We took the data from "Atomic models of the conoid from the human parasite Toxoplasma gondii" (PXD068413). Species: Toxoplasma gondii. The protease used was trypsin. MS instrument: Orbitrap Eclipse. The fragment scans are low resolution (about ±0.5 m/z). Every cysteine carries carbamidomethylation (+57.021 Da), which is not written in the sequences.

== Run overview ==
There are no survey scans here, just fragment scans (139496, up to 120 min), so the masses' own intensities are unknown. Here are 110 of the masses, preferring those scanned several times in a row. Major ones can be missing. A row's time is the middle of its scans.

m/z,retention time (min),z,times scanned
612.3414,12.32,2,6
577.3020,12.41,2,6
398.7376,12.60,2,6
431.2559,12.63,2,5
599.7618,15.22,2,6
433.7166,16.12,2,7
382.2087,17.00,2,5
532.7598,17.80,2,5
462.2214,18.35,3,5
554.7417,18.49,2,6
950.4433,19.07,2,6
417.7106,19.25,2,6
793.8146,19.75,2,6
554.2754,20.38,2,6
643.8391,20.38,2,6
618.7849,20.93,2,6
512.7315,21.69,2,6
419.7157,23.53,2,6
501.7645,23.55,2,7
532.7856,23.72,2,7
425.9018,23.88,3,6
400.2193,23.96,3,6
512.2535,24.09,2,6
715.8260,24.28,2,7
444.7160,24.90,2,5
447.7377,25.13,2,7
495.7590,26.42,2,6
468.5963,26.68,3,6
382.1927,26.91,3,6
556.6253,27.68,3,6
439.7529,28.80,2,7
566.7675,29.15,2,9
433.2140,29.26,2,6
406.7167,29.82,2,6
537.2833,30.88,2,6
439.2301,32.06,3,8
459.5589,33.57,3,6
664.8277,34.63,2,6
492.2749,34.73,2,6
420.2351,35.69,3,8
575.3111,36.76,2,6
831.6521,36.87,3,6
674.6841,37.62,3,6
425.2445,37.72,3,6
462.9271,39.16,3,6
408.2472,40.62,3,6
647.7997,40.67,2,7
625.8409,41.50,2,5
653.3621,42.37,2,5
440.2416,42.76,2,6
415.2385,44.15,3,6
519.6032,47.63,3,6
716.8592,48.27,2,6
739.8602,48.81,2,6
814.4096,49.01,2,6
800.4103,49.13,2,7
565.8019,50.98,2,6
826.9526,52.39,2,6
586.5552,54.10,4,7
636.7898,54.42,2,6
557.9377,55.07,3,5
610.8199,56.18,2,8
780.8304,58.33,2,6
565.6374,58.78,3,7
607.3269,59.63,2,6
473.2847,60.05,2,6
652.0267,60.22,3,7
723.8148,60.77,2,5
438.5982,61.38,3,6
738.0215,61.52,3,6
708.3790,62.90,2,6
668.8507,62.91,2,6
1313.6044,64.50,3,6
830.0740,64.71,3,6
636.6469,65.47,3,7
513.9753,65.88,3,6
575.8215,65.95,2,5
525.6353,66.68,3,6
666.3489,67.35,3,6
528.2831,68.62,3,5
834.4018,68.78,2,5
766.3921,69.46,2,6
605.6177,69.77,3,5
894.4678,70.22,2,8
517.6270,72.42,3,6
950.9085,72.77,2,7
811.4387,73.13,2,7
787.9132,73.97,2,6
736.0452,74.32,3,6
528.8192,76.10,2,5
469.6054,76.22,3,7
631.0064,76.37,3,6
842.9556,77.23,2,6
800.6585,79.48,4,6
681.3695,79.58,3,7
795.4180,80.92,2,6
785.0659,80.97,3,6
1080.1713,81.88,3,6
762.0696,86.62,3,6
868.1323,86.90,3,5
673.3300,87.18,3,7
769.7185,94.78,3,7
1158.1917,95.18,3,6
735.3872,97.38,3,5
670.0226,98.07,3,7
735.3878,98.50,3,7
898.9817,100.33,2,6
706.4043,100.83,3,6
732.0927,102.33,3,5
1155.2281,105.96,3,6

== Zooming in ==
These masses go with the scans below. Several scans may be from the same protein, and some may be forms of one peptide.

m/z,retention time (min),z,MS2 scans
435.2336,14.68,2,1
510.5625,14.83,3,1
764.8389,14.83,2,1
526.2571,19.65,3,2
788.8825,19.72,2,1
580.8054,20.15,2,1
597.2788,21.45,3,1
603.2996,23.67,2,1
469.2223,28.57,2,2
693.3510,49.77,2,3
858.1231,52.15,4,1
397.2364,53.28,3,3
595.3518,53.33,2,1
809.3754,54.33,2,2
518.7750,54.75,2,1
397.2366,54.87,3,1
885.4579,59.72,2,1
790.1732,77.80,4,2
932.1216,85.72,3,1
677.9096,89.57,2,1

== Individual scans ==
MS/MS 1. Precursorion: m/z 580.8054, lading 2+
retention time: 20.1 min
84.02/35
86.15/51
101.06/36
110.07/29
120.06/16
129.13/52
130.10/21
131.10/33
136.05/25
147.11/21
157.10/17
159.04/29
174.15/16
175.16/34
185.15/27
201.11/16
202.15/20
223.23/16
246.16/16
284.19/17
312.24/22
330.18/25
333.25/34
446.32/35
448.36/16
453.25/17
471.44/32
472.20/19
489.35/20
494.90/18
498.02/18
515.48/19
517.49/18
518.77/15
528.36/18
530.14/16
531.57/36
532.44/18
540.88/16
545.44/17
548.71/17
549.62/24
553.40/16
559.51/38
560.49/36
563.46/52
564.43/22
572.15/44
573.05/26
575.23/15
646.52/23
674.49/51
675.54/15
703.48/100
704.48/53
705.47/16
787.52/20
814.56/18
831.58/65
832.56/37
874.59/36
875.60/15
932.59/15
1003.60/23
Peak identities: y1 175.16; y2 246.16; y3 333.25; y4 446.32; y5 559.51; y6 646.52; y7 703.48; y8 831.58; b2 202.15; b3 330.18; b2-NH3 185.15; b3-H2O 312.24; a2 174.15; parent-H2O²⁺ 572.15; immonium L/I 86.15; y7 13C 704.48; y8 13C 832.56
Proposed sequence: NSQQGSLLSAR (very high, 99%)
Source protein: 3'-5' exoribonuclease csl4, putative (TGME49_203610, S8F921)

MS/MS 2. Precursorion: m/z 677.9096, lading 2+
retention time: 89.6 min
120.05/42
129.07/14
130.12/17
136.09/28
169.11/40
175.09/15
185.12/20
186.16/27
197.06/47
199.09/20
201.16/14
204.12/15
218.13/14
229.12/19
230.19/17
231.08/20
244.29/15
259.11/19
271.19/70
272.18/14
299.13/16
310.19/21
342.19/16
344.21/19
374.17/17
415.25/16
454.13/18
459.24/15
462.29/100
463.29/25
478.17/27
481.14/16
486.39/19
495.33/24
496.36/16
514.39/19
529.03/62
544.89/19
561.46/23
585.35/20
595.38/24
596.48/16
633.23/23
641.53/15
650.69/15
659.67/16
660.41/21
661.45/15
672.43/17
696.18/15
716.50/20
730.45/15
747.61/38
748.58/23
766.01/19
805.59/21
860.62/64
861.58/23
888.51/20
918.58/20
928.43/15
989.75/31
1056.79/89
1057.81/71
Peak identities: y2 218.13; y4 462.29; y5 561.46; y6 660.41; y7 747.61; y8 860.62; y10 1056.79; y10²⁺ 529.03; b2 129.07; b3 186.16; b4 299.13; b6 495.33; y1-NH3 130.12; y2-NH3 201.16; y7-NH3 730.45; a4 271.19; immonium F 120.05; y4 13C 463.29; y7 13C 748.58; y8 13C 861.58; y10 13C 1057.81
Proposed sequence: AGGLPVLSVVPFAK (very high, 99%)
Source protein: 3'-5' exoribonuclease csl4, putative (TGME49_203610, S8F921)

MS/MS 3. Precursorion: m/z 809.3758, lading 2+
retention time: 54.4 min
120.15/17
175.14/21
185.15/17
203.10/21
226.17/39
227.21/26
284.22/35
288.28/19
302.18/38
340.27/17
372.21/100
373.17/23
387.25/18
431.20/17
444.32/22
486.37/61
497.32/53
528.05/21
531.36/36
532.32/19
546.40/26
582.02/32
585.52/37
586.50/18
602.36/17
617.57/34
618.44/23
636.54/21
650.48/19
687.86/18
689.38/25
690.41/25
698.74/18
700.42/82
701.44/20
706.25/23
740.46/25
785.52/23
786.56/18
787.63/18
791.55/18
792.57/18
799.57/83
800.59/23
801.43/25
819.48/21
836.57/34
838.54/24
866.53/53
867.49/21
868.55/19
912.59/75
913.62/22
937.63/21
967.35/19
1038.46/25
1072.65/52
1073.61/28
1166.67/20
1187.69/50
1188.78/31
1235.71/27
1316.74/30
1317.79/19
Peak identities: y3 372.21; y4 486.37; y5 585.52; y6 700.42; y7 799.57; y8 912.59; y9 1072.65; y10 1187.69; y11 1316.74; b2 203.10; b3 302.18; b4 431.20; b5 546.40; b6 706.25; b7 819.48; b2-H2O 185.15; b3-H2O 284.22; b7-H2O 801.43; a2 175.14; y3 13C 373.17; y5 13C 586.50; y6 13C 701.44; y8 13C 913.62; y9 13C 1073.61; y10 13C 1188.78; y11 13C 1317.79
Proposed sequence: SDVEDCLVDVNPQK (very high, 99%)
Source protein: Microneme protein MIC16 (MIC16, S8F3A0)

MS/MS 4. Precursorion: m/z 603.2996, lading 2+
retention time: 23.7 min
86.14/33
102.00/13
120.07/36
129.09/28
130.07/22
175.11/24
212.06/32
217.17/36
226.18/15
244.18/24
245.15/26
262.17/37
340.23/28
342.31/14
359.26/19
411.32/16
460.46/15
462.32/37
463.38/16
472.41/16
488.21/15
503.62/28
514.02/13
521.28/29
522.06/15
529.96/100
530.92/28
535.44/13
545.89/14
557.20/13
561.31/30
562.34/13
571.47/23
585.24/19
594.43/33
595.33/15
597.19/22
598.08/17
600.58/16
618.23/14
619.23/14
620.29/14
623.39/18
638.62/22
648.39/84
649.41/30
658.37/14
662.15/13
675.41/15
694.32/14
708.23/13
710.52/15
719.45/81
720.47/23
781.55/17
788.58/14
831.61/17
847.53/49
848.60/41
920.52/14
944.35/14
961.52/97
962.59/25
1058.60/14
Peak identities: y1 175.11; y2 262.17; y4 462.32; y5 561.31; y6 648.39; y7 719.45; y8 847.53; y9 961.52; y10 1058.60; y10²⁺ 529.96; b2 245.15; b3 359.26; y2-H2O 244.18; a2 217.17; parent-H2O²⁺ 594.43; y4 13C 463.38; y5 13C 562.34; y6 13C 649.41; y7 13C 720.47; y9 13C 962.59
Proposed sequence: FPNQASVAESR (very high, 99%)
Source protein: Microneme protein MIC16 (MIC16, S8F3A0)

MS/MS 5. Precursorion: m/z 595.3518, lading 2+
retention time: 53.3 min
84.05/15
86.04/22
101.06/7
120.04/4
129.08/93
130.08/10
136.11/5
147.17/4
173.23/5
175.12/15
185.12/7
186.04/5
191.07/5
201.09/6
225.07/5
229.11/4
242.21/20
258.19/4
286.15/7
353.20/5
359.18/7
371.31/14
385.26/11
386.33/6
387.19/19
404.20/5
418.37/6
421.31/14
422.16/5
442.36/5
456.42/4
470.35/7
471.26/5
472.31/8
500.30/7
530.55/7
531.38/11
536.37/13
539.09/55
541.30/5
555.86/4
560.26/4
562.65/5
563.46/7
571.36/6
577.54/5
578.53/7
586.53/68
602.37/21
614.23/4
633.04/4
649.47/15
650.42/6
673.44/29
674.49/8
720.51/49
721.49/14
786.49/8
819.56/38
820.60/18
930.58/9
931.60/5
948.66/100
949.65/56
Peak identities: y1 175.12; y3 421.31; y4 536.37; y5 649.47; y6 720.51; y7 819.56; y8 948.66; y9²⁺ 539.09; b2 242.21; b3 371.31; b4 470.35; b5 541.30; b7²⁺ 385.26; y8-H2O 930.58; b3-H2O 353.20; a4 442.36; parent-H2O²⁺ 586.53; y3 13C 422.16; y5 13C 650.42; y6 13C 721.49; y7 13C 820.60; y8 13C 949.65
Proposed sequence: IKEVAIDVFR (very high, 99%)
Source protein: Microneme protein MIC11 (MIC11, A0A125YJF8)

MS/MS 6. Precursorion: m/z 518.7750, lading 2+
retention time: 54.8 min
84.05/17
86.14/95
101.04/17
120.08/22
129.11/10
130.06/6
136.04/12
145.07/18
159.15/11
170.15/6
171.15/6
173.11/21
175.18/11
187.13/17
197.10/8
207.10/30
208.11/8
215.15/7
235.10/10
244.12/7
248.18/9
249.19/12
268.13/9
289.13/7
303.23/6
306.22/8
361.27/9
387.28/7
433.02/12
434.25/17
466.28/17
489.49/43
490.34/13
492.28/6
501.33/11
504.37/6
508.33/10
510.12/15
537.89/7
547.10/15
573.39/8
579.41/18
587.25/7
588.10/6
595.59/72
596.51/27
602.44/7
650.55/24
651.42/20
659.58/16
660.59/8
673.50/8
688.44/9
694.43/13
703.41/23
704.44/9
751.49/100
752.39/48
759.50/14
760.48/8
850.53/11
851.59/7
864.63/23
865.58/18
Peak identities: y1 175.18; y3 303.23; y4 466.28; y5 579.41; y6 650.55; y7 751.49; y8 864.63; y8²⁺ 433.02; b2 173.11; b4 387.28; y2-NH3 215.15; b3-H2O 268.13; a2 145.07; parent-H2O²⁺ 510.12; immonium L/I 86.14; immonium Y 136.04; y7 13C 752.39
Proposed sequence: DGLTALYAGR (very high, 99%)
Source protein: SPRY domain-containing protein (TGME49_293060, A0A125YSA5)

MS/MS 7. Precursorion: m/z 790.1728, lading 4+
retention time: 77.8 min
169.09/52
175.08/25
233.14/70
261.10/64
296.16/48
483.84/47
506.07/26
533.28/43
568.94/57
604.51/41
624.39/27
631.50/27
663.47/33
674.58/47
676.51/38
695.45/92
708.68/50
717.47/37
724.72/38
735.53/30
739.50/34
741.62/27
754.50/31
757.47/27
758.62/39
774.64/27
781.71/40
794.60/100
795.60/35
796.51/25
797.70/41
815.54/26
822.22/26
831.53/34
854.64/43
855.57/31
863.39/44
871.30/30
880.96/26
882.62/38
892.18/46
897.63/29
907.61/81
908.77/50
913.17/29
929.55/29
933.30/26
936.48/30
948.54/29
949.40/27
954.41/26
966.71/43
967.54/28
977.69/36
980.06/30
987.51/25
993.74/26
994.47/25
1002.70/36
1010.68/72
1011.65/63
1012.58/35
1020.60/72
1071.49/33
Peak identities: nothing assigned
Proposed sequence: no peptide assigned

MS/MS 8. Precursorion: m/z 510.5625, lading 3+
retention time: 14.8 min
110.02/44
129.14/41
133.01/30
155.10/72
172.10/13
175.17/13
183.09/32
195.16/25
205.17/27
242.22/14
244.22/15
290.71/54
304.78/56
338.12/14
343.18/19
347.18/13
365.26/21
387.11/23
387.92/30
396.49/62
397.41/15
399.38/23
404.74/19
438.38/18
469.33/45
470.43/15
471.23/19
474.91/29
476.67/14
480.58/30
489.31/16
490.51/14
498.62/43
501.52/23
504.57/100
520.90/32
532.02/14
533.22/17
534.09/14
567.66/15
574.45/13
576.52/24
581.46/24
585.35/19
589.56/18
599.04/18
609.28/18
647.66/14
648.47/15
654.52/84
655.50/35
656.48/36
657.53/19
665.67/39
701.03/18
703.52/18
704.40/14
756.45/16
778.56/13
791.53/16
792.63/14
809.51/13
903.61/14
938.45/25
Peak identities: y2 205.17; y5 574.45; y6 703.52; y8 903.61; y9²⁺ 520.90; y10²⁺ 585.35; y11²⁺ 665.67; y12²⁺ 701.03; b4 489.31; b10²⁺ 599.04; b12³⁺ 480.58; b2-NH3 183.09; b4-H2O 471.23; b5-NH3 609.28; b8-H2O²⁺ 469.33; a2 172.10; b3-NH3 or y6-H2O²⁺ 343.18; parent-H2O³⁺ 504.57; immonium H 110.02
Proposed sequence: QACEHAEEKLQDA at M+1 (very high, 99%)
Source protein: Microneme protein MIC11 (MIC11, A0A125YJF8)

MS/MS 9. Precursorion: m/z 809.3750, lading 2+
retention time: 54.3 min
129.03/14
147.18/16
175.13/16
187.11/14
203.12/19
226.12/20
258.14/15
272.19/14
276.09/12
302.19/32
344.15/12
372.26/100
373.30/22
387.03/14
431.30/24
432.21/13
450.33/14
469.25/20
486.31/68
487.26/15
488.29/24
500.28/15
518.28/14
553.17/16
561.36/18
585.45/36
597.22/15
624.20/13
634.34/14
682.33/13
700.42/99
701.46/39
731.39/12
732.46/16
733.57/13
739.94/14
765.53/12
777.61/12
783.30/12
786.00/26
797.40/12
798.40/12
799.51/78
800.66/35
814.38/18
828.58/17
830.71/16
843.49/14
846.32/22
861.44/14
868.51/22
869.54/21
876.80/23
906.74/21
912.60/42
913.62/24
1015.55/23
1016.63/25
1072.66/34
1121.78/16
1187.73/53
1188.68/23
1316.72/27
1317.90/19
The same precursor as scan 3 and at about the same time. The peaks in common include scan 3's y4, y5, y6, y7, y8, y9, y10 and y11.
Peak identities: y1 147.18; y3 372.26; y4 486.31; y5 585.45; y6 700.42; y7 799.51; y8 912.60; y9 1072.66; y10 1187.73; y11 1316.72; b2 203.12; b3 302.19; b4 431.30; b9-H2O 1015.55; a2 175.13; a5 518.28; y3 13C 373.30; y4 13C 487.26; y6 13C 701.46; y8 13C 913.62; y10 13C 1188.68; y11 13C 1317.90
Proposed sequence: SDVEDCLVDVNPQK (very high, 99%)
Source protein: Microneme protein MIC16 (MIC16, S8F3A0)

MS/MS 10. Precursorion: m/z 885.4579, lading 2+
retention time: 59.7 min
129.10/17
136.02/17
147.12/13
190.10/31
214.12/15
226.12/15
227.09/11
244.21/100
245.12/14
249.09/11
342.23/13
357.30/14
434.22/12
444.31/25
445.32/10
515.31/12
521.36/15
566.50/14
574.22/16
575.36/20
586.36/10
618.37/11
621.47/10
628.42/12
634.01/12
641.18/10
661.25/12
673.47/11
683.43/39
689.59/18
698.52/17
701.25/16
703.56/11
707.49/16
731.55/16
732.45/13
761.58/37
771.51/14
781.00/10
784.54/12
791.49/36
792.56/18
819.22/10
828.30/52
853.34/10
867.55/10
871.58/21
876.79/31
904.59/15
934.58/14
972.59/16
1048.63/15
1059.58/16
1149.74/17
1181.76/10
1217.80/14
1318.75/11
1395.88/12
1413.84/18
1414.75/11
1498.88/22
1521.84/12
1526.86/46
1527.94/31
Peak identities: y1 147.12; y2 244.21; y5 621.47; y14²⁺ 828.30; b7 771.51; b8 934.58; b9 1048.63; b10 1149.74; b12 1413.84; b13 1526.86; y1-H2O 129.10; b12-H2O 1395.88; y3 or a3 357.30; parent-H2O²⁺ 876.79; immonium Y 136.02; b12 13C 1414.75; b13 13C 1527.94
Proposed sequence: DLREASVYNTYTLPK (very high, 99%)
Source protein: 40S ribosomal protein S26 (RPS26, A0A125YVY9)

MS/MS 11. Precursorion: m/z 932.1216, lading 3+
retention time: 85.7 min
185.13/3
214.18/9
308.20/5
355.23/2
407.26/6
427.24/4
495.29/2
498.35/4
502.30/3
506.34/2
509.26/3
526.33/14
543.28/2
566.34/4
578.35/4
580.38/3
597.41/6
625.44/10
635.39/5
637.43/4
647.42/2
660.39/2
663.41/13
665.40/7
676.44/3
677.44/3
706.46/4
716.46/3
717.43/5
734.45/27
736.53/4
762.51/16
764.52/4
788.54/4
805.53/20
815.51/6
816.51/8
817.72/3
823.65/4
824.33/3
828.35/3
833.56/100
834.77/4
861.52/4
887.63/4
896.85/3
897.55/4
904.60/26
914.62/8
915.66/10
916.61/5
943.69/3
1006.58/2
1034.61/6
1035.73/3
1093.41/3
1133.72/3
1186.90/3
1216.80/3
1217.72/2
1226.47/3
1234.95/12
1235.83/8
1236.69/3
Peak identities: y5 647.42; y9 1034.61; y10 1133.72; y24²⁺ 1234.95; b3 214.18; b9 828.35; b10 915.66; b8-H2O 663.41; b10 13C 916.61; y9 13C 1035.73
Proposed sequence: GGVLPGEAFSSPYGAGDVVGCGIHYLSK (high, 90%)
Source protein: SPRY domain-containing protein (TGME49_293060, A0A125YSA5)

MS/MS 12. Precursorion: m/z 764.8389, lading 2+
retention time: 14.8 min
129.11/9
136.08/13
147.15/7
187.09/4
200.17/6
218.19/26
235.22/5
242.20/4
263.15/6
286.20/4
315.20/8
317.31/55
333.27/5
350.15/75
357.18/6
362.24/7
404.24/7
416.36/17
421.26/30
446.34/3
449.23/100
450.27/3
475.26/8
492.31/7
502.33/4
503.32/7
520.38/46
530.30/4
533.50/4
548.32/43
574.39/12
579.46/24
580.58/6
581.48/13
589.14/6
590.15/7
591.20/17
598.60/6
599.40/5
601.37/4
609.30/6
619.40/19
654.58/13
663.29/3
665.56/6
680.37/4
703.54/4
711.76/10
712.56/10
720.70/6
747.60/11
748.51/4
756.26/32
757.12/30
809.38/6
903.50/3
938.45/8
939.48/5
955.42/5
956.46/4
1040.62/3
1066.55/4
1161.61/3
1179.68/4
Peak identities: y3 333.27; y4 446.34; y5 574.39; y6 703.54; y8 903.50; y9 1040.62; b2 200.17; b8 955.42; y2-H2O 187.09; y3-H2O 315.20; b5-NH3 609.30; b6-NH3 680.37; b7-NH3 809.38; b8-NH3 938.45; b9-NH3 1066.55; parent-H2O²⁺ 756.26; b8-NH3 13C 939.48; b8 13C 956.46
Proposed sequence: QACEHAEEKLQDA (very high, 99%)
Source protein: Microneme protein MIC11 (MIC11, A0A125YJF8)

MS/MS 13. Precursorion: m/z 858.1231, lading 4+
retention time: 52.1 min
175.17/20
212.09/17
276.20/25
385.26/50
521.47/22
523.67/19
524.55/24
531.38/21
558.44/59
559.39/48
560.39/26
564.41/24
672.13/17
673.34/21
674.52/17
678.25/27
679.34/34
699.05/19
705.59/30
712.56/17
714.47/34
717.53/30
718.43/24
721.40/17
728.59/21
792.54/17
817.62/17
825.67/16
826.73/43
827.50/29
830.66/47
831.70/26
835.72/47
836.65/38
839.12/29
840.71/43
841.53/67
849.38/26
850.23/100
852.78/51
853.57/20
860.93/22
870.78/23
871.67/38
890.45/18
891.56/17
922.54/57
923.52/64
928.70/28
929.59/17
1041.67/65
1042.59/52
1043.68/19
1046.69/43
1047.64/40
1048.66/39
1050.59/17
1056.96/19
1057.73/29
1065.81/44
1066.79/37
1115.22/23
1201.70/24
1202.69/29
Peak identities: y1 175.17; y4 531.38; y5 717.53; y6 830.66; y8 1041.67; y8²⁺ 521.47; y9 1201.70; b13²⁺ 699.05; b16²⁺ 835.72; b20²⁺ 1065.81; b21²⁺ 1115.22; y21³⁺ or b8 840.71; y6 13C 831.70; y8 13C 1042.59
Proposed sequence: ELTGHTNSAHCSTSADANCDVCPNLWEVQR (high, 90%)
Source protein: Microneme protein MIC16 (MIC16, S8F3A0)

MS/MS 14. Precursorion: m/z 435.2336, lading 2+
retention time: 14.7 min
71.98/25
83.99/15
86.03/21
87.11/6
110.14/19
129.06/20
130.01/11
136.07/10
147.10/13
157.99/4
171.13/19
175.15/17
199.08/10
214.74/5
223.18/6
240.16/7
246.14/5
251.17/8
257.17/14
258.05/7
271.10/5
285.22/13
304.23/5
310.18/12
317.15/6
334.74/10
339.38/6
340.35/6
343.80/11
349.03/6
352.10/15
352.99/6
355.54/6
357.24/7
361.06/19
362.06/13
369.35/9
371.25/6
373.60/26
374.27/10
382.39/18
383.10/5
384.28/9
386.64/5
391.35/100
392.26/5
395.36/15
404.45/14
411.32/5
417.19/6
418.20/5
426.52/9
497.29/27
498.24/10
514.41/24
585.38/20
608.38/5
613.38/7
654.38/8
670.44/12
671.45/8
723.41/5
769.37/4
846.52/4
Peak identities: nothing assigned
Proposed sequence: unknown

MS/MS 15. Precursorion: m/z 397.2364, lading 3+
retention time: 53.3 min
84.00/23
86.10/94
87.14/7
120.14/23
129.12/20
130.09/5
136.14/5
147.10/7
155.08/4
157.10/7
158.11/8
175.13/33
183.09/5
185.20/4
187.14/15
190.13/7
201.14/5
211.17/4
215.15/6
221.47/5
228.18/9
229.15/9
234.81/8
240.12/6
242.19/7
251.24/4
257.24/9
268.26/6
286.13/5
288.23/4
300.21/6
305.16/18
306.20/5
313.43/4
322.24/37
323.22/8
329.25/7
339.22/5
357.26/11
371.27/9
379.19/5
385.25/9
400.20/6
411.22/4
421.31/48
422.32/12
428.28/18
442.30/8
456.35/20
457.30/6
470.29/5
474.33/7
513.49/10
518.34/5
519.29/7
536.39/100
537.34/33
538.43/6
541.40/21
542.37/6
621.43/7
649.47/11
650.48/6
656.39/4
The same neutral mass as scan 5, at another charge and at about the same time. The peaks in common include scan 5's b3, b4, b5, b7²⁺, y1, y3, y4 and y5.
Peak identities: y1 175.13; y2 322.24; y3 421.31; y4 536.39; y5 649.47; b2 242.19; b3 371.27; b4 470.29; b5 541.40; b7²⁺ 385.25; y1-NH3 158.11; y2-NH3 305.16; y4-H2O 518.34; y4-NH3 519.29; immonium L/I 86.10; immonium F 120.14; y3 13C 422.32; y4 13C 537.34; b5 13C 542.37; y5 13C 650.48
Proposed sequence: IKEVAIDVFR (very high, 99%)
Source protein: Microneme protein MIC11 (MIC11, A0A125YJF8)

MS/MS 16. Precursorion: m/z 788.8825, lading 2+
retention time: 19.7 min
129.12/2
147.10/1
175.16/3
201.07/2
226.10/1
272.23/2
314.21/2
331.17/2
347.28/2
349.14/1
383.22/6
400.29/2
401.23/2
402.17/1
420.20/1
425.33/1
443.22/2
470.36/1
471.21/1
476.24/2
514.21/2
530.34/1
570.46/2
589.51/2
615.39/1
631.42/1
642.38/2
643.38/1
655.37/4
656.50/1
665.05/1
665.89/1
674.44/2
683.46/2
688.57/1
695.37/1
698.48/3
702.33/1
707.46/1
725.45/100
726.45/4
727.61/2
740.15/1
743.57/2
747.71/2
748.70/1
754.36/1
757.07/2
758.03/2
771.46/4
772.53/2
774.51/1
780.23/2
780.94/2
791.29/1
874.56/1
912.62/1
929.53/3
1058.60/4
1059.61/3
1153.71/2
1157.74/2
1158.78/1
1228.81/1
Peak identities: y1 175.16; y2 272.23; y3 400.29; y6 698.48; y8 929.53; y9 1058.60; y3-NH3 383.22; y9 13C 1059.61
Proposed sequence: CSTAVECAQGIKPR (high, 90%)
Source protein: Microneme protein MIC16 (MIC16, S8F3A0)

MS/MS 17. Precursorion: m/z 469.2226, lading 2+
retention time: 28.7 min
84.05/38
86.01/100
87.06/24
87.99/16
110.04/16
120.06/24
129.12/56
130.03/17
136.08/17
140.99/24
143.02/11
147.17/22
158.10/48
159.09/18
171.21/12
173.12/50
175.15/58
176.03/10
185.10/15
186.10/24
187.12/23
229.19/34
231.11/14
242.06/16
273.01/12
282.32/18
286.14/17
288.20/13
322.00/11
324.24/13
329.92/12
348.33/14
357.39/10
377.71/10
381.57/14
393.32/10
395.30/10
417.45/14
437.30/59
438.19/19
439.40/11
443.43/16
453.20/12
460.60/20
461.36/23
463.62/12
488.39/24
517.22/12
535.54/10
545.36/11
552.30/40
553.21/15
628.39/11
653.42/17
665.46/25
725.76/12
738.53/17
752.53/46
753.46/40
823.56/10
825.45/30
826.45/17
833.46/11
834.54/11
Peak identities: y1 175.15; y3 437.30; y4 552.30; y5 665.46; y6 752.53; y7 823.56; b2 186.10; a2 158.10; immonium L/I 86.01; immonium F 120.06; y3 13C 438.19; y4 13C 553.21
Proposed sequence: NASLDFDR (very high, 99%)
Source protein: Microneme protein MIC16 (MIC16, S8F3A0)

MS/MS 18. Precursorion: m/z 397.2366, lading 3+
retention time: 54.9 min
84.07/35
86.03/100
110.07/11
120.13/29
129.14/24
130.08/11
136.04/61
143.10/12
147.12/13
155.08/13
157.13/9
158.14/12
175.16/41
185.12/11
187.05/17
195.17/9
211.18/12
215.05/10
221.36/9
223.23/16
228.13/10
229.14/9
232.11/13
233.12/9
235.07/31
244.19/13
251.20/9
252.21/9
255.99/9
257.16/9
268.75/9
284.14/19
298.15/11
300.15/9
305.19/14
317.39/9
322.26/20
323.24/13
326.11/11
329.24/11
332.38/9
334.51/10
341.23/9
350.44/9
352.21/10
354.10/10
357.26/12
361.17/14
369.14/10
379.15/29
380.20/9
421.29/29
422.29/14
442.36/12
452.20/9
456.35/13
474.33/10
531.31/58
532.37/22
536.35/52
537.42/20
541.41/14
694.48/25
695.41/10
The same precursor as scan 15, but 2 min later. Recurring here: scan 15's b5, y1, y2, y3 and y4.
Peak identities: y1 175.16; y2 322.26; y3 421.29; y4 536.35; b5 541.41; y1-H2O 157.13; y1-NH3 158.14; y2-NH3 305.19; immonium L/I 86.03; immonium F 120.13; y4 13C 537.42
Proposed sequence: IKEVAIDVFR (very high, 98%)
Source protein: Microneme protein MIC11 (MIC11, A0A125YJF8)

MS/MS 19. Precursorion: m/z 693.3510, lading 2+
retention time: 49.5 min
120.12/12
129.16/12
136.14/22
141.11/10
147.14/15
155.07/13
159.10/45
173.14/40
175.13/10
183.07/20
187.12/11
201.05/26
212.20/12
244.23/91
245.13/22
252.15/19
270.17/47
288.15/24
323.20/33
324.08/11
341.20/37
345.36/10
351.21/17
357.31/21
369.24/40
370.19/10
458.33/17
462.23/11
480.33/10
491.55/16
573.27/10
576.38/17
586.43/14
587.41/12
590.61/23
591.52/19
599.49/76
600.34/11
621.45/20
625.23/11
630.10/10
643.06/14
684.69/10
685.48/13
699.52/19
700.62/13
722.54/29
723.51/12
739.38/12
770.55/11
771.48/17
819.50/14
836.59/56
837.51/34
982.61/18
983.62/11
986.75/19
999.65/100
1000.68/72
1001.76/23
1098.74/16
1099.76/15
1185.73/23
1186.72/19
Compared with scan 10, the neutral mass is about 384.21 Da lighter. Recurring here: that scan's y1, y2 and y5.
Peak identities: y1 147.14; y2 244.23; y3 357.31; y4 458.33; y5 621.45; y6 722.54; y7 836.59; y8 999.65; y9 1098.74; y10 1185.73; b2 201.05; b3 288.15; y1-H2O 129.16; y7-NH3 819.50; y8-NH3 982.61; b2-H2O 183.07; b3-H2O 270.17; b4-H2O 369.24; a2 173.14; parent-H2O²⁺ 684.69; immonium Y 136.14; b4-H2O 13C 370.19; y6 13C 723.51; y7 13C 837.51; y8-NH3 13C 983.62; y8 13C 1000.68; y10 13C 1186.72
Proposed sequence: EASVYNTYTLPK (very high, 99%)
Source protein: 40S ribosomal protein S26 (RPS26, A0A125YVY9)

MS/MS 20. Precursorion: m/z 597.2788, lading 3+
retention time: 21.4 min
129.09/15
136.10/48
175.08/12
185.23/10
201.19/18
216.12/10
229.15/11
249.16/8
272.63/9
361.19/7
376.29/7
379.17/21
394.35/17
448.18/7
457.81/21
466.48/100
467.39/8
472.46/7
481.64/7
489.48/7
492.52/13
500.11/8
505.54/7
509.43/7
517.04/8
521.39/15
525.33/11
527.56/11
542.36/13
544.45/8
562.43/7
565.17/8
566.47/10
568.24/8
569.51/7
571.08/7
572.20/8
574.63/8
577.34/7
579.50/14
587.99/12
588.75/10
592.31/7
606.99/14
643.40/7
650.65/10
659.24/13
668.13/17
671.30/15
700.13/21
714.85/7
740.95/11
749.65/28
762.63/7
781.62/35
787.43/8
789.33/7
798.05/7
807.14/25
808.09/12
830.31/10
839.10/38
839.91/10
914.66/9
Peak identities: nothing assigned
Proposed sequence: no confident match

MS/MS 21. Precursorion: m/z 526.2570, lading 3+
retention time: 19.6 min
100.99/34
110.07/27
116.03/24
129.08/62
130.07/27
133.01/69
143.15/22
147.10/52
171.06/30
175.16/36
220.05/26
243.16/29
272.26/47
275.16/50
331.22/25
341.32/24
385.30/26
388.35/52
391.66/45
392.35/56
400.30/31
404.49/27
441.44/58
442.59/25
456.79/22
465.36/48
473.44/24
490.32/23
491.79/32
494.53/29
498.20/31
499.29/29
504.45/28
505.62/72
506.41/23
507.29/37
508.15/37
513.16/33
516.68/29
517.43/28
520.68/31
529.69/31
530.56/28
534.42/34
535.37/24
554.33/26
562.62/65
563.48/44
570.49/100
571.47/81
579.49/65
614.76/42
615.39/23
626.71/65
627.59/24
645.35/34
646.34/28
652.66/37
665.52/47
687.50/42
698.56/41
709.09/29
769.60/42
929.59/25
The same neutral mass as scan 16, in a different charge state and at about the same time. The peaks in common include scan 16's y1, y2, y3, y6 and y8.
Peak identities: y1 175.16; y2 272.26; y3 400.30; y5 570.49; y6 698.56; y7 769.60; y7²⁺ 385.30; y8 929.59; y8²⁺ 465.36; y9²⁺ 529.69; y10²⁺ 579.49; y11²⁺ 614.76; y12²⁺ 665.52; y13²⁺ 709.09; b9²⁺ 504.45; b3-H2O 331.22; a1 133.01; a2 220.05; parent-H2O³⁺ 520.68
Proposed sequence: CSTAVECAQGIKPR (very high, 99%)
Source protein: Microneme protein MIC16 (MIC16, S8F3A0)

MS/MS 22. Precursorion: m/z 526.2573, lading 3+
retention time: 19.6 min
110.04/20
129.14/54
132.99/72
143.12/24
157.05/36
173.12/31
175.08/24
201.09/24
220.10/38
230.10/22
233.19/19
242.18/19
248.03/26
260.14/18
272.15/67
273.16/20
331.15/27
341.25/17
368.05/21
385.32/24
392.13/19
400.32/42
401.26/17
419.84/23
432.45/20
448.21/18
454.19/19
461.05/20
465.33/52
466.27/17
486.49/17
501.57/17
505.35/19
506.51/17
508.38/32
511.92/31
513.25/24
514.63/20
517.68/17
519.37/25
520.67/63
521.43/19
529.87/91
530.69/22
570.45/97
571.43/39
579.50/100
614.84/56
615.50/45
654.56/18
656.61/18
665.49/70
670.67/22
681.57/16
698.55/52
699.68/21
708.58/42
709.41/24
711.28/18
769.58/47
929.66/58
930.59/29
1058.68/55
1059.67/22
The same neutral mass as scan 16, at another charge and at about the same time. Recurring here: scan 16's y2, y3, y6, y8 and y9.
Peak identities: y2 272.15; y3 400.32; y5 570.45; y6 698.55; y7 769.58; y7²⁺ 385.32; y8 929.66; y8²⁺ 465.33; y9 1058.68; y9²⁺ 529.87; y10²⁺ 579.50; y11²⁺ 614.84; y12²⁺ 665.49; b2 248.03; b5 519.37; y12-H2O²⁺ 656.61; b2-H2O 230.10; b3-H2O 331.15; a2 220.10; y1 or b3²⁺ 175.08; parent-H2O³⁺ 520.67; y5 13C 571.43; y6 13C 699.68; y8 13C 930.59; y9 13C 1059.67
Proposed sequence: CSTAVECAQGIKPR (very high, 99%)
Source protein: Microneme protein MIC16 (MIC16, S8F3A0)

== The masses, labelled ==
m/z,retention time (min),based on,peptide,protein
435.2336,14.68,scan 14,unknown,-
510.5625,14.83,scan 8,QACEHAEEKLQDA at M+1,MIC11
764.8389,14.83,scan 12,QACEHAEEKLQDA,MIC11
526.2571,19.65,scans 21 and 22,CSTAVECAQGIKPR,MIC16
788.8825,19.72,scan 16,CSTAVECAQGIKPR,MIC16
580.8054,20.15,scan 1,NSQQGSLLSAR,"3'-5' exoribonuclease csl4, putative (S8F921)"
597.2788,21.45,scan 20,unknown,-
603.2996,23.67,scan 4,FPNQASVAESR,MIC16
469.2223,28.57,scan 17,NASLDFDR,MIC16
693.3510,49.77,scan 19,EASVYNTYTLPK,RPS26
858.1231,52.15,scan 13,ELTGHTNSAHCSTSADANCDVCPNLWEVQR,MIC16
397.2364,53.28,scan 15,IKEVAIDVFR,MIC11
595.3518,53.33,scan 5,IKEVAIDVFR,MIC11
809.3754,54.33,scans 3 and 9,SDVEDCLVDVNPQK,MIC16
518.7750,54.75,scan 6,DGLTALYAGR,SPRY domain-containing protein (A0A125YSA5)
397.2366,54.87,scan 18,IKEVAIDVFR,MIC11
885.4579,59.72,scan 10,DLREASVYNTYTLPK,RPS26
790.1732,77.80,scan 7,unknown,-
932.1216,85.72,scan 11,GGVLPGEAFSSPYGAGDVVGCGIHYLSK,SPRY domain-containing protein (A0A125YSA5)
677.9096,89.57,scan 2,AGGLPVLSVVPFAK,"3'-5' exoribonuclease csl4, putative (S8F921)"

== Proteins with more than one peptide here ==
- Scans 1 and 2: 2 peptides of 3'-5' exoribonuclease csl4, putative (TGME49_203610, S8F921). These scans cover residues 24-34 and 124-137 of its 269 residues.
- Scans 3, 4, 9, 13, 16, 17, 21 and 22: 5 peptides of Microneme protein MIC16 (MIC16, S8F3A0). These scans cover residues 129-136, 140-150, 242-255 and 296-339 of its 668 residues.
- Scans 5, 8, 12, 15 and 18: 2 peptides of Microneme protein MIC11 (MIC11, A0A125YJF8). These scans cover residues 182-204 of its 204 residues.
- Scans 6 and 11: 2 peptides of SPRY domain-containing protein (TGME49_293060, A0A125YSA5). These scans cover residues 77-86 and 167-194 of its 740 residues.
- Scans 10 and 19: 2 peptides of 40S ribosomal protein S26 (RPS26, A0A125YVY9). These scans cover residues 52-66 of its 112 residues.